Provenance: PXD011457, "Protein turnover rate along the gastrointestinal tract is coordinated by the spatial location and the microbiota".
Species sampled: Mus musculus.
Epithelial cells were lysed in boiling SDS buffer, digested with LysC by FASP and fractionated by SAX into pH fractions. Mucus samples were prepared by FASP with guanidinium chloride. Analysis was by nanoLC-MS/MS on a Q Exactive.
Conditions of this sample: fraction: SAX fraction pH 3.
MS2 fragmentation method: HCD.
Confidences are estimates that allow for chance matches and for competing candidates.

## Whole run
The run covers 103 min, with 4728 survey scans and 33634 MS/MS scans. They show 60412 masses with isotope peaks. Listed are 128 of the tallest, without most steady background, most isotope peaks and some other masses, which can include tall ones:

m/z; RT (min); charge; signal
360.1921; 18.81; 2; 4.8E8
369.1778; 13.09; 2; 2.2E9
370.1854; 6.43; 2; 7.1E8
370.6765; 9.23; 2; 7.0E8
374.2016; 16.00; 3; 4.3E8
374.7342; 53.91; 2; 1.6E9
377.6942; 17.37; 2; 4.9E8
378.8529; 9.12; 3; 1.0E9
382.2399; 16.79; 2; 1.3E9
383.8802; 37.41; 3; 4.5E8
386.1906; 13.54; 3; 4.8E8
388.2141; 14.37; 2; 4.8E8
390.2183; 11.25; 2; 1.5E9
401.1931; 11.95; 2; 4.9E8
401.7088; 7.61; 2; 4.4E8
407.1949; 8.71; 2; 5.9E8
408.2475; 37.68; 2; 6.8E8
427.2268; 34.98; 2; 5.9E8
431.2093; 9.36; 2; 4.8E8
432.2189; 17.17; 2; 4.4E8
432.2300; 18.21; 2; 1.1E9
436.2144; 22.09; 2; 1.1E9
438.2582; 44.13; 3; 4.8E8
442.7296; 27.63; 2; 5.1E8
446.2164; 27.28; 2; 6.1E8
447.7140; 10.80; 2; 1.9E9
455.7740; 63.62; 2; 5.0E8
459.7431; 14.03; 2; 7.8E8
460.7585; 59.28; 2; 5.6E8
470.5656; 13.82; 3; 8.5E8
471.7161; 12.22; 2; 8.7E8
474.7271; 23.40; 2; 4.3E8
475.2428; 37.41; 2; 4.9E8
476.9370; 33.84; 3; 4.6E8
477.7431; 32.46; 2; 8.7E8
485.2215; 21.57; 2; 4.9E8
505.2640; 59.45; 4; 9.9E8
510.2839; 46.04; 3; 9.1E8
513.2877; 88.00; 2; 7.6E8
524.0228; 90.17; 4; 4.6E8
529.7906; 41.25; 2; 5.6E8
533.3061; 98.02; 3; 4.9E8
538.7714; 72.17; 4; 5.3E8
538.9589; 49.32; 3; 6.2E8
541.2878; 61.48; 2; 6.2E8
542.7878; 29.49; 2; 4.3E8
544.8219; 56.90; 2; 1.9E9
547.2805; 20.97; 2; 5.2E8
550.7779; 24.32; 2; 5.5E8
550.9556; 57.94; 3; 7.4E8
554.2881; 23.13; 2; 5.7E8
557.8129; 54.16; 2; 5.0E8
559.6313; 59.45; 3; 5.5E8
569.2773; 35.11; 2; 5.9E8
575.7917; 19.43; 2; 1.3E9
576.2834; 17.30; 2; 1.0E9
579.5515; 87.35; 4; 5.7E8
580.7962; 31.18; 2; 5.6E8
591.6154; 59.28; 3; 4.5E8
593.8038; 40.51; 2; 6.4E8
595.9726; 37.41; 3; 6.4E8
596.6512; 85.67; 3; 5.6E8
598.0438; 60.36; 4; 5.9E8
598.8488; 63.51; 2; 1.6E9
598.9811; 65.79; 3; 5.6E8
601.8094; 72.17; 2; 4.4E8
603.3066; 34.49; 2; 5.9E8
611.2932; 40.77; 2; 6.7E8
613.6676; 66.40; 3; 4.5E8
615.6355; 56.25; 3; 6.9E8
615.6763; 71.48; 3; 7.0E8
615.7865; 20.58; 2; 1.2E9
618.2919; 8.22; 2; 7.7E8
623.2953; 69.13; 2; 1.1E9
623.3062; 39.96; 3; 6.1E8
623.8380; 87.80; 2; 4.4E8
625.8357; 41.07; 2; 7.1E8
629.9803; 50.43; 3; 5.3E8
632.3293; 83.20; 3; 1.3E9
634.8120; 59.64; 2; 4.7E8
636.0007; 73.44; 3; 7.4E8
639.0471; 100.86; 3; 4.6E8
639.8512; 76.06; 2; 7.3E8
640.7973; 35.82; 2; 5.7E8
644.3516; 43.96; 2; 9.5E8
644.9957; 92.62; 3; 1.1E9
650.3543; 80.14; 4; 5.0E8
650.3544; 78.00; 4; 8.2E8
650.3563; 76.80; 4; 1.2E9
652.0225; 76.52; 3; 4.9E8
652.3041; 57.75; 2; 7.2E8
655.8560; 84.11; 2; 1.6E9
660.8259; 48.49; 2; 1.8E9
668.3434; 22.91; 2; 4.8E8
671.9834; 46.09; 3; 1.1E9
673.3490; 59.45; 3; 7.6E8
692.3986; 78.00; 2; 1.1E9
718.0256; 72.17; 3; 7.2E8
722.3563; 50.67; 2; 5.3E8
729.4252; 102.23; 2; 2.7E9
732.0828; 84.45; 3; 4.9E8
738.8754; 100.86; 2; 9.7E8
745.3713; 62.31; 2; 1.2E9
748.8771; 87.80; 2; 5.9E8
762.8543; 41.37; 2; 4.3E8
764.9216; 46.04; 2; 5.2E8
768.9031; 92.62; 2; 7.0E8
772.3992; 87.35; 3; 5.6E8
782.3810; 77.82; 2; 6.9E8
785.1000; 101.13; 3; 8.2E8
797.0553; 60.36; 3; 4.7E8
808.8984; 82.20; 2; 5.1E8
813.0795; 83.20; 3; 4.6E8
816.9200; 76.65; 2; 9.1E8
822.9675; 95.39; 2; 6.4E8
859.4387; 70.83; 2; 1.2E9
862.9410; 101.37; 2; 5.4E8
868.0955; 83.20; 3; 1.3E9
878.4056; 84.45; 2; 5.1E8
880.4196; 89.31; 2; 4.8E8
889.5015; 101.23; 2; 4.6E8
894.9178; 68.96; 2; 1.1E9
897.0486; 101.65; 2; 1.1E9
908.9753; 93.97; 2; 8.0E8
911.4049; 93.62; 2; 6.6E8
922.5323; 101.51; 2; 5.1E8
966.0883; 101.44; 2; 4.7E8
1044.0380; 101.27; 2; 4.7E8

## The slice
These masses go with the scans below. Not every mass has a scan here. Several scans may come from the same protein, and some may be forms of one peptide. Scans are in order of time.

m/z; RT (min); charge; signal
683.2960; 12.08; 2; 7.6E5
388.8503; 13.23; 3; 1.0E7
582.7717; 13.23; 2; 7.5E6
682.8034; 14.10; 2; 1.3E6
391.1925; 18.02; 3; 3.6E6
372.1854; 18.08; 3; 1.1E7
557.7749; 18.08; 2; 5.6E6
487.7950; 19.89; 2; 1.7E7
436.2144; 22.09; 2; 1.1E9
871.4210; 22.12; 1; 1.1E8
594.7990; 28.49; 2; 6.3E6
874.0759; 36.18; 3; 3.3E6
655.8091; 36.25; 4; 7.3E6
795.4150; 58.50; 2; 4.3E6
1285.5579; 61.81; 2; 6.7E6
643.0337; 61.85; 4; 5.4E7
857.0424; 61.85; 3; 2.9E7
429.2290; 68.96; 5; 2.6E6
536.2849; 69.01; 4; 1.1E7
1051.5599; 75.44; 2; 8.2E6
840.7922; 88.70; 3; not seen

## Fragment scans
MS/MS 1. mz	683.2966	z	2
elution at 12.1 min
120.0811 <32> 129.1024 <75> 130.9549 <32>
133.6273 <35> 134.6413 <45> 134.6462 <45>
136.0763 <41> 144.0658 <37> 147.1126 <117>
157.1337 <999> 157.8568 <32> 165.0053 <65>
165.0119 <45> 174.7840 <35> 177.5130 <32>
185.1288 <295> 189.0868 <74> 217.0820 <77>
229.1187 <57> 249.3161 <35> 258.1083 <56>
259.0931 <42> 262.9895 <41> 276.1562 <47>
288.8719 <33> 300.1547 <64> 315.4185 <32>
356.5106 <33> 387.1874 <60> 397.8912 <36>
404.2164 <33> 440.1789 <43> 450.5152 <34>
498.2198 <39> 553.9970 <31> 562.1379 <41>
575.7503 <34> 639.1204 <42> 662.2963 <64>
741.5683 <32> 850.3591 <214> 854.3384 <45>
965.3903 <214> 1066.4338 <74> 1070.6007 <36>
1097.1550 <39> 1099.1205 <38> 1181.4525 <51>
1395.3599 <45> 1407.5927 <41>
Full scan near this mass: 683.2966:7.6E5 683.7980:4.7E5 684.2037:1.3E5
Top candidate: AIDTN(deam)GMEEQEK (very high)
Ion assignments: 157.1337 = a2; 185.1288 = b2; 965.3903 = y8; 850.3591 = y7; 147.1126 = y1; 217.0820 = int. DT; 129.1024 = y1-H2O; 189.0868 = int. DT-CO; 1066.4338 = y9; 300.1547 = b3; 662.2963 = y5; 387.1874 = y3-NH3; 229.1187 = int. ID; 258.1083 = int. EQ; 1181.4525 = y10; 276.1562 = y2; 259.0931 = int. EE; 498.2198 = b5-H2O; 404.2164 = y3

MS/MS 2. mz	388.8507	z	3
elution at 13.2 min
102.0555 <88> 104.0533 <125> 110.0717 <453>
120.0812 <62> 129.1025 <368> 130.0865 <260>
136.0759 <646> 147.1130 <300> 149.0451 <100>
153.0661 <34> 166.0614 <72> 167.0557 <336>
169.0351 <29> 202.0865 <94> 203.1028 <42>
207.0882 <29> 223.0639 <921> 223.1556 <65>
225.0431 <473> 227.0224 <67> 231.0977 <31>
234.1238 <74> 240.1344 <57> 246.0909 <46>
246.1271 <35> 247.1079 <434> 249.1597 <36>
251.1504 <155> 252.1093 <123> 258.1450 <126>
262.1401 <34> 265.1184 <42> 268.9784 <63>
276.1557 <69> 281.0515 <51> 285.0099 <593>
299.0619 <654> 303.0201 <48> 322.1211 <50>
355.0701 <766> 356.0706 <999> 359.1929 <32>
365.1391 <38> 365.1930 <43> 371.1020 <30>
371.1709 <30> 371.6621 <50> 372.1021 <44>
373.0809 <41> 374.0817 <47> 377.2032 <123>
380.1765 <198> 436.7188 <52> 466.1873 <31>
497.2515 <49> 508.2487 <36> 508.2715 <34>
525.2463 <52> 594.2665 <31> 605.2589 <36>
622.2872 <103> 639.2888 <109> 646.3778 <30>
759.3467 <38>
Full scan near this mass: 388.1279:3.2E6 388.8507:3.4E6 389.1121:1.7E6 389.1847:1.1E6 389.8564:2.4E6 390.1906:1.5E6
Top candidate: EYLHNMTEK (very high)
Ion assignments: 136.0759 = imm(Y); 110.0717 = imm(H); 129.1025 = y1-H2O; 147.1130 = y1; 130.0865 = y1-NH3; 380.1765 = y6 2+; 258.1450 = y2-H2O; 104.0533 = imm(M); 377.2032 = y3; 639.2888 = b5-H2O; 622.2872 = y5; 102.0555 = a1; 276.1557 = y2; 525.2463 = b4-H2O; 436.7188 = y7 2+; 371.6621 = y6-NH3 2+; 365.1930 = int. LHN; 265.1184 = a2; 759.3467 = y6; 508.2487 = y4; 605.2589 = y5-NH3; 359.1929 = y3-H2O; 371.1709 = y6-H2O 2+

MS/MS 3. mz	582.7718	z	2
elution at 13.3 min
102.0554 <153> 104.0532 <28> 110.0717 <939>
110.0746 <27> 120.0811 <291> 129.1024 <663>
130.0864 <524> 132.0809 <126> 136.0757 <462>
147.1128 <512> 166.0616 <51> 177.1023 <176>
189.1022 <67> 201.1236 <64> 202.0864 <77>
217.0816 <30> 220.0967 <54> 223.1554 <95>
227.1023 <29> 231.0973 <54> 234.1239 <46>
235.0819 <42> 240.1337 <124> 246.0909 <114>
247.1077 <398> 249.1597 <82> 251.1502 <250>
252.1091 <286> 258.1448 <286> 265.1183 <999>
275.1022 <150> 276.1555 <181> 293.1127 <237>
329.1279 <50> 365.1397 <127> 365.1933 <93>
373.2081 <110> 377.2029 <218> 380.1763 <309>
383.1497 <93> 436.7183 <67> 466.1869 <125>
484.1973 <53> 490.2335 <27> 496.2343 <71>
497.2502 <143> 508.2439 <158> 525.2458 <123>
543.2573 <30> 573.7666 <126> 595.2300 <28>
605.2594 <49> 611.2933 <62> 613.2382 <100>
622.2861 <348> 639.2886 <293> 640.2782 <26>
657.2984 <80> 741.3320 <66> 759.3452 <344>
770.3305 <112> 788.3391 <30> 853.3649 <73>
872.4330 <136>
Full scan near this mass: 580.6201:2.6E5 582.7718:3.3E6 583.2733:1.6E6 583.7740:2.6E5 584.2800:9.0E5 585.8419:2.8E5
Same neutral mass as scan 2, at another charge and at about the same time. The peaks in common include that scan's y1, y2, y3, y4, y5, y6, y6 2+ and y7 2+.
Top candidate: EYLHNMTEK (very high)
Ion assignments: 265.1183 = a2; 110.0717 = imm(H); 129.1024 = y1-H2O; 130.0864 = y1-NH3; 147.1128 = y1; 136.0757 = imm(Y); 622.2861 = y5; 759.3452 = y6; 380.1763 = y6 2+; 639.2886 = b5-H2O; 252.1091 = int. HN; 258.1448 = y2-H2O; 251.1502 = int. LH; 293.1127 = b2; 377.2029 = y3; 276.1555 = y2; 508.2439 = y4; 102.0554 = a1; 275.1022 = b2-H2O; 872.4330 = y7; 573.7666 = precursor-H2O 2+; 525.2458 = b4-H2O; 246.0909 = int. NM; 770.3305 = b6-H2O; 223.1554 = int. LH-CO; 365.1933 = int. LHN; 383.1497 = int. HNM; 657.2984 = b5; 496.2343 = int. LHNM; 436.7183 = y7 2+; 741.3320 = y6-H2O; 231.0973 = int. TE; 484.1973 = int. HNMT; 605.2594 = y5-NH3; 788.3391 = b6; 543.2573 = b4; 104.0532 = imm(M); 490.2335 = y4-H2O; 640.2782 = b5-NH3

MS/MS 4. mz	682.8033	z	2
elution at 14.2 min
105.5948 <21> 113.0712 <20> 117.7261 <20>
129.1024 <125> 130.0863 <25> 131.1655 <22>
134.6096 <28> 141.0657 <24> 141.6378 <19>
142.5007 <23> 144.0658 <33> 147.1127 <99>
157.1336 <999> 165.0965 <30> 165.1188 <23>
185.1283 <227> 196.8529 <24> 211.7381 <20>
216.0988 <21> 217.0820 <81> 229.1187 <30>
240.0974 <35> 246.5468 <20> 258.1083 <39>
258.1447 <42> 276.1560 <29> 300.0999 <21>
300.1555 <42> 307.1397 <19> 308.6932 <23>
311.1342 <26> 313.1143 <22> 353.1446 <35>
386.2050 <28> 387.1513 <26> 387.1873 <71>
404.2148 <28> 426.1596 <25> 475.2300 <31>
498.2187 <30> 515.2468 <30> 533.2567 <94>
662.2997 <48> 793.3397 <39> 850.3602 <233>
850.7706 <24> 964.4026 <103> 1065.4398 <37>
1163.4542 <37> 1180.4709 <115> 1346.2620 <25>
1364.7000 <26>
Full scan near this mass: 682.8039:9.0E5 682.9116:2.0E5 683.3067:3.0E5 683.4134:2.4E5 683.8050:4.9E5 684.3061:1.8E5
Against scan 1, this peptide measures about 0.99 Da lighter. Recurring here: scan 1's b2, b3, y1, y2, y3, y5 and y7. Shifted by that mass: that scan's y8 to 964.4026, y10 to 1180.4709.
Top candidate: AIDTNGMEEQEK (very high)
Ion assignments: 157.1336 = a2; 850.3602 = y7; 185.1283 = b2; 129.1024 = y1-H2O; 1180.4709 = y10; 964.4026 = y8; 147.1127 = y1; 533.2567 = y4; 217.0820 = int. DT; 387.1873 = y3-NH3; 662.2997 = y5; 258.1447 = y2-H2O; 300.1555 = b3; 258.1083 = int. EQ; 793.3397 = y6; 1163.4542 = y10-NH3; 240.0974 = int. EQ-H2O; 515.2468 = b5; 498.2187 = b5-NH3; 229.1187 = int. ID; 276.1560 = y2; 386.2050 = y3-H2O; 404.2148 = y3; 387.1513 = int. EEQ; 130.0863 = y1-NH3; 216.0988 = int. TN

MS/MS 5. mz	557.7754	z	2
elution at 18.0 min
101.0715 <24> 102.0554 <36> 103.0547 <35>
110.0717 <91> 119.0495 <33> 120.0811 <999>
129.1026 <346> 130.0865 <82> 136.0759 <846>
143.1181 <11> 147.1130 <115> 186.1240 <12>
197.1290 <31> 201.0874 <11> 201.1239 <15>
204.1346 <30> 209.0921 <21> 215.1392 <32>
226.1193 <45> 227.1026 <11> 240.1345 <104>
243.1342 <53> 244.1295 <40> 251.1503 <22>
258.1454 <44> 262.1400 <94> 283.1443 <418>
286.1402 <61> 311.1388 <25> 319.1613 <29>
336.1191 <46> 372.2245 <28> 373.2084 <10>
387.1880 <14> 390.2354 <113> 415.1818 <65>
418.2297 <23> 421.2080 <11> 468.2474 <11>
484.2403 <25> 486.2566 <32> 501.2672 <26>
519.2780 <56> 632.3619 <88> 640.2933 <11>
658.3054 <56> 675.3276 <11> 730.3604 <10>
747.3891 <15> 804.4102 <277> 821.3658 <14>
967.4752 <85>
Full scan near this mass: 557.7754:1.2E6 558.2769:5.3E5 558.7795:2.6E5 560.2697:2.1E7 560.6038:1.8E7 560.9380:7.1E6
Top candidate: FYGDLEKDK (very high)
Ion assignments: 120.0811 = imm(F); 136.0759 = imm(Y); 283.1443 = a2; 129.1026 = y1-H2O; 804.4102 = y7; 147.1130 = y1; 390.2354 = y3; 240.1345 = int. EK-H2O; 262.1400 = y2; 632.3619 = y5; 967.4752 = y8; 130.0865 = y1-NH3; 415.1818 = int. GDLE; 286.1402 = int. GDL; 519.2780 = y4; 243.1342 = int. LE; 336.1191 = int. YGD; 258.1454 = int. EK; 244.1295 = y2-H2O; 102.0554 = imm(E); 486.2566 = int. DLEK; 215.1392 = int. LE-CO; 372.2245 = y3-H2O; 501.2672 = y4-H2O; 311.1388 = b2; 484.2403 = y8 2+; 747.3891 = y6; 730.3604 = y6-NH3; 373.2084 = y3-NH3

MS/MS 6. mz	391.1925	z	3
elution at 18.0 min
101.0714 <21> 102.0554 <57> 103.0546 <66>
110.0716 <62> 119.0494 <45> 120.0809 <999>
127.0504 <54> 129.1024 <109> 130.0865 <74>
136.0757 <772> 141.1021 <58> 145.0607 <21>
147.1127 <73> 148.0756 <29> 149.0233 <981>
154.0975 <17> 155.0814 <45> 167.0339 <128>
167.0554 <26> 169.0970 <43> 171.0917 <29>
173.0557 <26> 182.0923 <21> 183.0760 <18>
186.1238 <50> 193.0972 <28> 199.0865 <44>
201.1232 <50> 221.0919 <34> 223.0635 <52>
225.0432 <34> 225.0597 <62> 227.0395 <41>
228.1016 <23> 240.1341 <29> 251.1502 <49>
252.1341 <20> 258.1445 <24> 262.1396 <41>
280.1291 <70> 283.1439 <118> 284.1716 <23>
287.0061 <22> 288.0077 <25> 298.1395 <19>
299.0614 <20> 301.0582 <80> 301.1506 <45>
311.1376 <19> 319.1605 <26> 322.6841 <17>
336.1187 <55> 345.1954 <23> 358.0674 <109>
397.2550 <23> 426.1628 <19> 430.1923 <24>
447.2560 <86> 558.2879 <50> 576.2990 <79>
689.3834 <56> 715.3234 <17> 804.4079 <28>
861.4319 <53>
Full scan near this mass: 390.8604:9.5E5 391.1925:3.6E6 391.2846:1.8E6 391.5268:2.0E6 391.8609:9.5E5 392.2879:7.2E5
Against scan 5, the neutral mass is about 57.02 Da heavier. The peaks in common include that scan's b2 and y1. Shifted by that mass: that scan's y2 to 319.1605, y3 to 447.2560, y4 to 576.2990, y5 to 689.3834, y6 to 804.4079.
Top candidate: FYGDLEKD(cam)K (low) or FYGDLEK(cam)DK (very low)
Ion assignments, assuming the first: 120.0809 = imm(F); 136.0757 = imm(Y); 283.1439 = a2; 129.1024 = y1-H2O; 447.2560 = y3; 576.2990 = y4; 130.0865 = y1-NH3; 147.1127 = y1; 102.0554 = imm(E); 689.3834 = y5; 336.1187 = int. YGD; 861.4319 = y7; 558.2879 = y4-H2O; 301.1506 = y2-H2O; 221.0919 = int. YG; 240.1341 = int. EK-H2O; 804.4079 = y6; 193.0972 = int. YG-CO; 173.0557 = int. GD; 319.1605 = y2; 430.1923 = int. EKD(cam); 258.1445 = int. EK; 345.1954 = y5 2+; 145.0607 = int. GD-CO; 311.1376 = b2

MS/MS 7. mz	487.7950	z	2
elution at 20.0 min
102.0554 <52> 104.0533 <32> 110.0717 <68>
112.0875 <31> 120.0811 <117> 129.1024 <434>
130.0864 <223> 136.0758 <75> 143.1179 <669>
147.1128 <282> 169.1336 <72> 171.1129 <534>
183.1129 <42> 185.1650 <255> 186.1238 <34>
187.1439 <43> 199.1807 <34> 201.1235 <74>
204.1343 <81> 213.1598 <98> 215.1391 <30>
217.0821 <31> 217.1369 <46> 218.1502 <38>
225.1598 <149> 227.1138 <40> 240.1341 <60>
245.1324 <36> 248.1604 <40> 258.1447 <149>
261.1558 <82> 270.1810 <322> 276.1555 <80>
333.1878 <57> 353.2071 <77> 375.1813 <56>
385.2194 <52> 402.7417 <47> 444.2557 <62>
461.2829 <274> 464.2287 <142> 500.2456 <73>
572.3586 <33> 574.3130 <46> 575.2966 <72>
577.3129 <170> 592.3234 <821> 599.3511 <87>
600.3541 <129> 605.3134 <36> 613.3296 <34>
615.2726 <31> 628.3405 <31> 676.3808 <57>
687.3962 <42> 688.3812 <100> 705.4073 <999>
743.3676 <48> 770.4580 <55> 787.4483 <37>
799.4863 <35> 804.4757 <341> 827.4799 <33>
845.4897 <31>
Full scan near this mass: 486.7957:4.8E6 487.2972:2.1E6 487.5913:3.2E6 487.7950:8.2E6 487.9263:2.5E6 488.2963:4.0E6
Top candidate: GLVLMSRAK (very high)
Ion assignments: 705.4073 = y6; 592.3234 = y5; 143.1179 = a2; 171.1129 = b2; 129.1024 = y1-H2O; 804.4757 = y7; 270.1810 = b3; 147.1128 = y1; 461.2829 = y4; 185.1650 = int. LV-CO; 130.0864 = y1-NH3; 688.3812 = y6-NH3; 213.1598 = int. LV; 353.2071 = y6 2+; 201.1235 = y2-NH3; 575.2966 = y5-NH3; 444.2557 = y4-NH3; 375.1813 = int. MSR; 402.7417 = y7 2+; 217.1369 = int. LM-CO; 574.3130 = y5-H2O; 687.3962 = y6-H2O; 218.1502 = y2; 787.4483 = y7-NH3; 245.1324 = int. LM; 104.0533 = imm(M); 112.0875 = imm(R-NH3)

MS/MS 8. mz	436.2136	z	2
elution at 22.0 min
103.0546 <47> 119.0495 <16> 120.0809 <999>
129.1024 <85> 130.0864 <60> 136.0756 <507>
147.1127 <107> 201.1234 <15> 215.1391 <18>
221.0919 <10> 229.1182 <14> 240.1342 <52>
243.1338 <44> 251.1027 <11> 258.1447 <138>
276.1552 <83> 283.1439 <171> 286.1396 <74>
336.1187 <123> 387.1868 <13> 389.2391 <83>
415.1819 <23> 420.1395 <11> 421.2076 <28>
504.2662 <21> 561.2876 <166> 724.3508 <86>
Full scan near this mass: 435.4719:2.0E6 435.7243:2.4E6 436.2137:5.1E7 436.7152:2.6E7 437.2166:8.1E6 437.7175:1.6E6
Compared with scan 5, this peptide measures about 243.12 Da lighter. The peaks in common include that scan's y1. Shifted by that mass: scan 5's y4 to 276.1552 (y2 here), y5 to 389.2391 (y3 here), y6 to 504.2662 (y4 here), y7 to 561.2876 (y5 here), y8 to 724.3508 (y6 here).
Top candidate: FYGDLEK (very high)
Ion assignments: 120.0809 = imm(F); 136.0756 = imm(Y); 283.1439 = a2; 561.2876 = y5; 258.1447 = y2-H2O; 336.1187 = int. YGD; 147.1127 = y1; 724.3508 = y6; 129.1024 = y1-H2O; 389.2391 = y3; 276.1552 = y2; 286.1396 = int. GDL; 130.0864 = y1-NH3; 243.1338 = int. LE; 415.1819 = int. GDLE; 504.2662 = y4; 215.1391 = int. LE-CO; 201.1234 = int. DL-CO; 229.1182 = int. DL; 221.0919 = int. YG

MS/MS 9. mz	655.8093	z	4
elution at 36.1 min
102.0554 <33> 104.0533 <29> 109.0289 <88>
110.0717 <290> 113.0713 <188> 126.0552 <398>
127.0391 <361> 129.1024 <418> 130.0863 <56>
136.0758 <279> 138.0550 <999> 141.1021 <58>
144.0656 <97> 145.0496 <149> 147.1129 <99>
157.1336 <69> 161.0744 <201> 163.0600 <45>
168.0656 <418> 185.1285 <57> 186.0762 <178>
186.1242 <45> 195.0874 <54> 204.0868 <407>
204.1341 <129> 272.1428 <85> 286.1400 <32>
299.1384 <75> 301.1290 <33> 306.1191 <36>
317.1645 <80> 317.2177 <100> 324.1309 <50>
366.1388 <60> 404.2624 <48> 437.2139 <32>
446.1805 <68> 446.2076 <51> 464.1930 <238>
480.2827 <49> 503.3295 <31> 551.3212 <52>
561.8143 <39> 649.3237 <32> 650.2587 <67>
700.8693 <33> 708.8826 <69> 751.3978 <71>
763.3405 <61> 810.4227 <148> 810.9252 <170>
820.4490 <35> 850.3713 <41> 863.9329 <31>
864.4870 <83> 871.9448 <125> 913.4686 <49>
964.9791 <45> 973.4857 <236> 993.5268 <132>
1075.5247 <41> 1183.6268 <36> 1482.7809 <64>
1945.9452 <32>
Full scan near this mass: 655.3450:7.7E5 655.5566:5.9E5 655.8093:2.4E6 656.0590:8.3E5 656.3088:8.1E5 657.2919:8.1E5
Top candidate: YYHGELSYLNVTRK carrying about 876 Da of N-glycan of unsettled composition, taking the precursor as the M+1 isotope peak (high)
Ion assignments: 138.0550 = oxonium HexNAc fragment; 129.1024 = y1-H2O; 168.0656 = oxonium HexNAc-2H2O; 204.0868 = oxonium HexNAc; 110.0717 = imm(H); 136.0758 = imm(Y); 464.1930 = b3; 973.4857 = Y1 2+; 186.0762 = oxonium HexNAc-H2O; 871.9448 = Y0 2+; 147.1129 = y1; 144.0656 = oxonium HexNAc fragment; 299.1384 = a2; 708.8826 = y12 2+; 446.1805 = b3-H2O; 650.2587 = b5; 763.3405 = b6; 366.1388 = oxonium HexHexNAc; 130.0863 = y1-NH3; 195.0874 = int. HG; 324.1309 = int. HGE; 404.2624 = y3; 850.3713 = b7; 306.1191 = int. HGE-H2O; 102.0554 = imm(E); 301.1290 = int. YH; 437.2139 = int. HGEL; 649.3237 = Y1 3+; 503.3295 = y4

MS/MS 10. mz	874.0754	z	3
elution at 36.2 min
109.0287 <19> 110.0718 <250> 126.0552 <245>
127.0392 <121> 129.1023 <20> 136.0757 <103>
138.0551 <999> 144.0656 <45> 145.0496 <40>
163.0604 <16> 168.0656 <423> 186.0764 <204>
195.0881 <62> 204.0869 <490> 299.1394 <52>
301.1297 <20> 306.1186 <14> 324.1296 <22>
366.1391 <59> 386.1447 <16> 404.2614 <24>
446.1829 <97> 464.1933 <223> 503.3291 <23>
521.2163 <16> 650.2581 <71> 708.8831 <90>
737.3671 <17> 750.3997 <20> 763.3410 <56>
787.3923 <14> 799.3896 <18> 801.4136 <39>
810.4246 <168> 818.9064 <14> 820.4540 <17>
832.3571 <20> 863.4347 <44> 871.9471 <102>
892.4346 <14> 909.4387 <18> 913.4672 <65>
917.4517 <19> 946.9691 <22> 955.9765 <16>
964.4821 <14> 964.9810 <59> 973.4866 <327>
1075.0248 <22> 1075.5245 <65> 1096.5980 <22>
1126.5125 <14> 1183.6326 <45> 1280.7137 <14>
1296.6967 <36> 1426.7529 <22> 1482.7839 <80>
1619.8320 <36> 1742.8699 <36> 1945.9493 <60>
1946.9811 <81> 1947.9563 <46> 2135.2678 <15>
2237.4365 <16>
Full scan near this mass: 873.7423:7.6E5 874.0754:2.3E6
Top candidate: YYHGELSYLNVTRK carrying about 876 Da of N-glycan of unsettled composition, taking the precursor as the M+1 isotope peak (high)
Ion assignments: 138.0551 = oxonium HexNAc fragment; 204.0869 = oxonium HexNAc; 168.0656 = oxonium HexNAc-2H2O; 973.4866 = Y1 2+; 110.0718 = imm(H); 464.1933 = b3; 186.0764 = oxonium HexNAc-H2O; 136.0757 = imm(Y); 871.9471 = Y0 2+; 446.1829 = b3-H2O; 708.8831 = y12 2+; 650.2581 = b5; 195.0881 = int. HG; 1945.9493 = Y1; 366.1391 = oxonium HexHexNAc; 763.3410 = b6; 299.1394 = a2; 144.0656 = oxonium HexNAc fragment; 1742.8699 = Y0; 404.2614 = y3; 503.3291 = y4; 324.1296 = int. HGE; 1075.0248 = Y2 2+; 129.1023 = y1-H2O; 301.1297 = int. YH; 832.3571 = b7-H2O; 521.2163 = b4; 1126.5125 = b9; 306.1186 = int. HGE-H2O

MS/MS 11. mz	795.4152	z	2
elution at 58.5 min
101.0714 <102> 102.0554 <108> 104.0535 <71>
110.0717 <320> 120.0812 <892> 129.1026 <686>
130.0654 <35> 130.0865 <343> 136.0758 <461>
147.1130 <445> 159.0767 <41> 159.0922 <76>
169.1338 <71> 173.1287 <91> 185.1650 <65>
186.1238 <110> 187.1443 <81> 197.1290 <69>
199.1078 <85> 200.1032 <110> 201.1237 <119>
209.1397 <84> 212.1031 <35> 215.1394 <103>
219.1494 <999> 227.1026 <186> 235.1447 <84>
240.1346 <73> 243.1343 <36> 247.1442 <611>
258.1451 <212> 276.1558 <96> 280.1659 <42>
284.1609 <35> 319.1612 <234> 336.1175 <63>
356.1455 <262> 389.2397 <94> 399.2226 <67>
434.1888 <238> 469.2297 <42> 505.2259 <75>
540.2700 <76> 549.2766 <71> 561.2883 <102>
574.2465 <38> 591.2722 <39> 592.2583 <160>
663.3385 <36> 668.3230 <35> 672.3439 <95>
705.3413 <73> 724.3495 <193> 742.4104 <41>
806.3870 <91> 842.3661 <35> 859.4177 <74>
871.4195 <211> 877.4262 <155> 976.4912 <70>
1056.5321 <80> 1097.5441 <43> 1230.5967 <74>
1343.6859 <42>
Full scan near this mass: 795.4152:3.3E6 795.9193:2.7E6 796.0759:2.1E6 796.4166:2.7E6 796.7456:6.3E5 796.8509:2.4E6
Relative to scan 8, this peptide measures about 718.40 Da heavier. Shared peaks include that scan's y1, y2, y3, y5 and y6.
Top candidate: FVLSSGKFYGDLEK (very high)
Ion assignments: 219.1494 = a2; 120.0812 = imm(F); 129.1026 = y1-H2O; 247.1442 = b2; 136.0758 = imm(Y); 147.1130 = y1; 130.0865 = y1-NH3; 258.1451 = y2-H2O; 871.4195 = y7; 724.3495 = y6; 201.1237 = int. LS; 186.1238 = int. GK; 102.0554 = imm(E); 215.1394 = int. LE-CO; 561.2883 = y5; 276.1558 = y2; 672.3439 = y12 2+; 389.2397 = y3; 173.1287 = int. LS-CO; 1056.5321 = y9; 1230.5967 = y11; 336.1175 = int. YGD; 1343.6859 = y12; 243.1343 = int. LE; 663.3385 = y12-H2O 2+

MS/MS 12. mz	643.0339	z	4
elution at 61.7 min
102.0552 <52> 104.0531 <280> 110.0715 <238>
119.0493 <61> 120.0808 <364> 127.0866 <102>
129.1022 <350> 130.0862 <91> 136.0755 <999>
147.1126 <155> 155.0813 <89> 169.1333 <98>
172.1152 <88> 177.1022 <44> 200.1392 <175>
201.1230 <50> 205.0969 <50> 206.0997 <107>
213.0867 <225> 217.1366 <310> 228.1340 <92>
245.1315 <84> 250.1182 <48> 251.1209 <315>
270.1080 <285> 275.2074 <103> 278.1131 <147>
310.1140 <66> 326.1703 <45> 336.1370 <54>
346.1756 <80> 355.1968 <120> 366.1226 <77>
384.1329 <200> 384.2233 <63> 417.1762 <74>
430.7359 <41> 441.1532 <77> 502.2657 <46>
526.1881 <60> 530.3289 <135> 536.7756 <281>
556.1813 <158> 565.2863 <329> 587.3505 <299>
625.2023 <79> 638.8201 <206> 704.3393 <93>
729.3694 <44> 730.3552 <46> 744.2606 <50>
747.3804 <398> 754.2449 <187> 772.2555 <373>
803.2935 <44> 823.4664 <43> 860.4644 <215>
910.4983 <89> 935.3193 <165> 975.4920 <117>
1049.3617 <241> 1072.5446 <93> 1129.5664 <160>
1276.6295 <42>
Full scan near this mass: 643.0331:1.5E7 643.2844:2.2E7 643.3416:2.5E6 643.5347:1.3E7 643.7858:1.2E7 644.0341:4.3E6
Top candidate: DMHGDSEYNIMFGPDIC(cam)GPGTKK (very high)
Ion assignments: 136.0755 = imm(Y); 747.3804 = y7; 772.2555 = b7; 120.0808 = imm(F); 129.1022 = y1-H2O; 565.2863 = y11 2+; 217.1366 = int. IM-CO; 587.3505 = y6; 270.1080 = int. GPD; 536.7756 = y10 2+; 104.0531 = imm(M); 1049.3617 = b9; 110.0715 = imm(H); 213.0867 = int. PD; 860.4644 = y8; 638.8201 = y12 2+; 384.1329 = b3; 754.2449 = b7-H2O; 200.1392 = int. NI-CO; 935.3193 = b8; 1129.5664 = y11; 556.1813 = b5; 147.1126 = y1; 278.1131 = int. YN; 530.3289 = y5; 975.4920 = y9; 275.2074 = y2; 127.0866 = int. GP-CO; 704.3393 = y13 2+; 1072.5446 = y10; 228.1340 = int. NI; 130.0862 = y1-NH3; 155.0813 = int. GP; 245.1315 = int. IM; 625.2023 = b6-H2O; 366.1226 = b3-H2O; 441.1532 = b4; 417.1762 = int. FGPD; 310.1140 = int. HGD; 384.2233 = int. PGTK; 336.1370 = int. MFG; 102.0552 = imm(E); 205.0969 = int. FG; 744.2606 = a7; 250.1182 = int. YN-CO; 730.3552 = y7-NH3; 326.1703 = int. PDI; 729.3694 = y7-H2O; 177.1022 = int. FG-CO; 1276.6295 = y12; 430.7359 = y8 2+

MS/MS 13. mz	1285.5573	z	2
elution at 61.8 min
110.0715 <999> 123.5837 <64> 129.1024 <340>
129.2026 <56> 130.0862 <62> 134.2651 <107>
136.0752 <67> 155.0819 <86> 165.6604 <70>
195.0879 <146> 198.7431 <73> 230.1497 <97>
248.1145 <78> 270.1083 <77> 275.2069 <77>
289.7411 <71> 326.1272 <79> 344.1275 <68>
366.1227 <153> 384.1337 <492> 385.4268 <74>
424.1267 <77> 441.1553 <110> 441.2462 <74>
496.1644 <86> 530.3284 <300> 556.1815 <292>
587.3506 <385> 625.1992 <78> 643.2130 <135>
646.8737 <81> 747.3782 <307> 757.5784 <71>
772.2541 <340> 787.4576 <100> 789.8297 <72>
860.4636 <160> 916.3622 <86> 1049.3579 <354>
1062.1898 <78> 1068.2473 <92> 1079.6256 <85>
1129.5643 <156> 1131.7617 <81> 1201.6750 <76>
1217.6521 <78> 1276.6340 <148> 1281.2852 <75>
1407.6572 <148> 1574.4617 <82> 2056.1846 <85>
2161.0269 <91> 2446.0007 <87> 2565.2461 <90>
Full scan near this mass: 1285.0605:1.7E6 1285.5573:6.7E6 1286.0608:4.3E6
Top candidate: DMHGDSEYNIMFGPDIC(cam)GPGTKK isolated at M+1 (high)
Ion assignments: 110.0715 = imm(H); 384.1337 = b3; 587.3506 = y6; 1049.3579 = b9; 129.1024 = y1-H2O; 772.2541 = b7; 747.3782 = y7; 530.3284 = y5; 556.1815 = b5; 860.4636 = y8; 1129.5643 = y11; 366.1227 = b3-H2O; 1276.6340 = y12; 195.0879 = int. HG; 643.2130 = b6; 441.1553 = b4; 230.1497 = int. TK; 155.0819 = int. GP; 326.1272 = int. MHG; 625.1992 = b6-H2O; 275.2069 = y2; 270.1083 = int. GPD; 136.0752 = imm(Y); 130.0862 = y1-NH3

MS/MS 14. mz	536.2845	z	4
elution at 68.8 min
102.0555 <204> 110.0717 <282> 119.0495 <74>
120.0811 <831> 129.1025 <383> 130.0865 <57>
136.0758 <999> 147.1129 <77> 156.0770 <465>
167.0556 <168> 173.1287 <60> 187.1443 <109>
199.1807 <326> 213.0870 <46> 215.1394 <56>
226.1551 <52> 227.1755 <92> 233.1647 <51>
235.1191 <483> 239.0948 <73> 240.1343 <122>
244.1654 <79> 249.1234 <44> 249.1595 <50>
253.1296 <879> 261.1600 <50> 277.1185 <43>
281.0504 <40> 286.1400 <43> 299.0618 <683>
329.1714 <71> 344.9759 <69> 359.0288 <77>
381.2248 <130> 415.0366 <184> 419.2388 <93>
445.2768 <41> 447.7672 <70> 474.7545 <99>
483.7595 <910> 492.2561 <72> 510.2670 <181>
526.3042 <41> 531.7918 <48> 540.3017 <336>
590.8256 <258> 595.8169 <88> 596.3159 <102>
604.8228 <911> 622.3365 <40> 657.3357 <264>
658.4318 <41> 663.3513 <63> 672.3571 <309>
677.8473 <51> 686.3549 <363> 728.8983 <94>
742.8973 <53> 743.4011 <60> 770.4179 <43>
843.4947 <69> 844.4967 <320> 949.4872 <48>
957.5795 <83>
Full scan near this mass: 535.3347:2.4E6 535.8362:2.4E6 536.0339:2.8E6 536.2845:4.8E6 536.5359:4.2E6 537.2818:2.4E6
Top candidate: EQRLRAPDLEYLFEKPH isolated at M+1 (very high)
Ion assignments: 136.0758 = imm(Y); 604.8228 = b10 2+; 483.7595 = b8 2+; 253.1296 = y2; 120.0811 = imm(F); 235.1191 = y2-H2O; 156.0770 = y1; 686.3549 = b11 2+; 540.3017 = b9 2+; 110.0717 = imm(H); 657.3357 = y5; 102.0555 = a1; 510.2670 = y4; 381.2248 = y3; 596.3159 = b10-NH3 2+; 474.7545 = b8-H2O 2+; 595.8169 = b10-H2O 2+; 492.2561 = y4-H2O; 329.1714 = y5 2+; 743.4011 = b12 2+ M+1; 742.8973 = b12 2+; 226.1551 = int. KP; 233.1647 = int. LF-CO; 677.8473 = b11-NH3 2+; 261.1600 = int. LF; 531.7918 = b9-NH3 2+; 949.4872 = b8-NH3; 213.0870 = int. PD; 249.1234 = int. FE-CO; 770.4179 = y6; 277.1185 = int. FE

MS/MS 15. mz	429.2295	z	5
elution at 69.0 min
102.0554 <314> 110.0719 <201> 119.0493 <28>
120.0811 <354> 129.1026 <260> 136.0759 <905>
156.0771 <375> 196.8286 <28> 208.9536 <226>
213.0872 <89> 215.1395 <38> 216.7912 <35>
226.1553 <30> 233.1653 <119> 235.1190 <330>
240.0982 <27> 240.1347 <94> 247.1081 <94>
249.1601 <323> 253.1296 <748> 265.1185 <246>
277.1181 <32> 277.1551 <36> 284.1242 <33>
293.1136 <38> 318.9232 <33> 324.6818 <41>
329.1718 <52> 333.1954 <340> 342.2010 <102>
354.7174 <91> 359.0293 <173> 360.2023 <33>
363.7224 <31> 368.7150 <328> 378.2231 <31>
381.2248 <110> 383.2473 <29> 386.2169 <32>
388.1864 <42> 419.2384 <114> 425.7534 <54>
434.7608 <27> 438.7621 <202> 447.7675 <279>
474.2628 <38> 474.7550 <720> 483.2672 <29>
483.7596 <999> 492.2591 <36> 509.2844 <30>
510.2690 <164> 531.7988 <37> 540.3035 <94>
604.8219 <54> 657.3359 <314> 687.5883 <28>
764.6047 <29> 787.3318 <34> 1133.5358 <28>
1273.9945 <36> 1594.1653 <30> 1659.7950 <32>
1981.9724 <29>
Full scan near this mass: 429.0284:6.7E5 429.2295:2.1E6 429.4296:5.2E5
Top candidate: EQRLRAPDLEYLFEKPH isolated at M+1 (very high)
Ion assignments: 483.7596 = b8 2+; 136.0759 = imm(Y); 253.1296 = y2; 474.7550 = b8-H2O 2+; 156.0771 = y1; 120.0811 = imm(F); 333.1954 = b5-H2O 2+; 235.1190 = y2-H2O; 368.7150 = b6-H2O 2+; 249.1601 = int. YL-CO; 102.0554 = a1; 657.3359 = y5; 265.1185 = int. EY-CO; 110.0719 = imm(H); 510.2690 = y4; 381.2248 = y3; 342.2010 = b5 2+; 540.3035 = b9 2+; 213.0872 = int. PD; 604.8219 = b10 2+; 329.1718 = y5 2+; 293.1136 = int. EY; 277.1551 = int. YL; 492.2591 = y4-H2O; 284.1242 = int. APD; 277.1181 = int. FE; 386.2169 = a3; 509.2844 = b4-H2O; 226.1553 = int. KP; 240.0982 = b2-H2O

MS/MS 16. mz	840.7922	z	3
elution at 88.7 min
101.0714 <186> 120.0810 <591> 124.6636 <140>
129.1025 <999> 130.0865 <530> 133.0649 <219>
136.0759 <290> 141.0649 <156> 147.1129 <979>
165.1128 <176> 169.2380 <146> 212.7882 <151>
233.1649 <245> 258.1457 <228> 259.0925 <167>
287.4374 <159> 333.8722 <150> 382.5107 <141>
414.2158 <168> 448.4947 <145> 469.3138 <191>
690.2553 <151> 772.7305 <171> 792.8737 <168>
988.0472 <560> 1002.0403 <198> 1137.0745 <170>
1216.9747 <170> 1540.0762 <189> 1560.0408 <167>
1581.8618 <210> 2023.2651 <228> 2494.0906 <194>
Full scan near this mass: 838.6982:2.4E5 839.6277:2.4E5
Top candidate: unidentified

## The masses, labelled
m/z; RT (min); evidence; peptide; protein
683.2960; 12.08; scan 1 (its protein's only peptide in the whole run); AIDTN(deam)GMEEQEK; Efr3a (rests on one peptide)
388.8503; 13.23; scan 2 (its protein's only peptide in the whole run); EYLHNMTEK; Sdhaf2 (rests on one peptide)
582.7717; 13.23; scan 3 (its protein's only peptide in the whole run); EYLHNMTEK; Sdhaf2 (rests on one peptide)
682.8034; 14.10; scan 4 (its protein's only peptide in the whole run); AIDTNGMEEQEK; Efr3a (rests on one peptide)
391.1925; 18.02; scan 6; FYGDLEKD(cam)K (uncertain); Calr, if the peptide is right
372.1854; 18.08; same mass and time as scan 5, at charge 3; FYGDLEKDK; Calr
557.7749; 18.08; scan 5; FYGDLEKDK; Calr
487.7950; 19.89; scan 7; GLVLMSRAK; Canx
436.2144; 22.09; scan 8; FYGDLEK; Calr
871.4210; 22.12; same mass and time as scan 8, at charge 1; FYGDLEK; Calr
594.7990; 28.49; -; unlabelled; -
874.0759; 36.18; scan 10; YYHGELSYLNVTRK with an N-glycan of about 876 Da, composition not settled, taking the precursor as the M+1 isotope peak; Ctsd
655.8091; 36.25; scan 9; YYHGELSYLNVTRK carrying about 876 Da of N-glycan of unsettled composition, taking the precursor as the M+1 isotope peak; Ctsd
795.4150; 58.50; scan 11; FVLSSGKFYGDLEK; Calr
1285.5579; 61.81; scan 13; DMHGDSEYNIMFGPDIC(cam)GPGTKK isolated at M+1; Calr
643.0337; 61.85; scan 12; DMHGDSEYNIMFGPDIC(cam)GPGTKK; Calr
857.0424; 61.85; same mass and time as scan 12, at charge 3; DMHGDSEYNIMFGPDIC(cam)GPGTKK; Calr
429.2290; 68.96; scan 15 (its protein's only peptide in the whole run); EQRLRAPDLEYLFEKPH isolated at M+1; Sdhaf2 (rests on one peptide)
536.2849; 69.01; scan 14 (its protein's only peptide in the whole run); EQRLRAPDLEYLFEKPH isolated at M+1; Sdhaf2 (rests on one peptide)
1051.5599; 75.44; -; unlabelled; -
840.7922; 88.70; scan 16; unlabelled; -

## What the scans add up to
- Scans 2, 3, 14 and 15: 2 peptides of Succinate dehydrogenase assembly factor 2, mitochondrial (Sdhaf2, Q8C6I2). These scans cover residues 90-98 and 148-164 of its 164 residues.
- Scans 5, 8, 11, 12 and 13: 4 peptides of Calreticulin (Calr, P14211). These scans cover residues 49-64 and 121-143 of its 416 residues. Scan 6 may belong here too.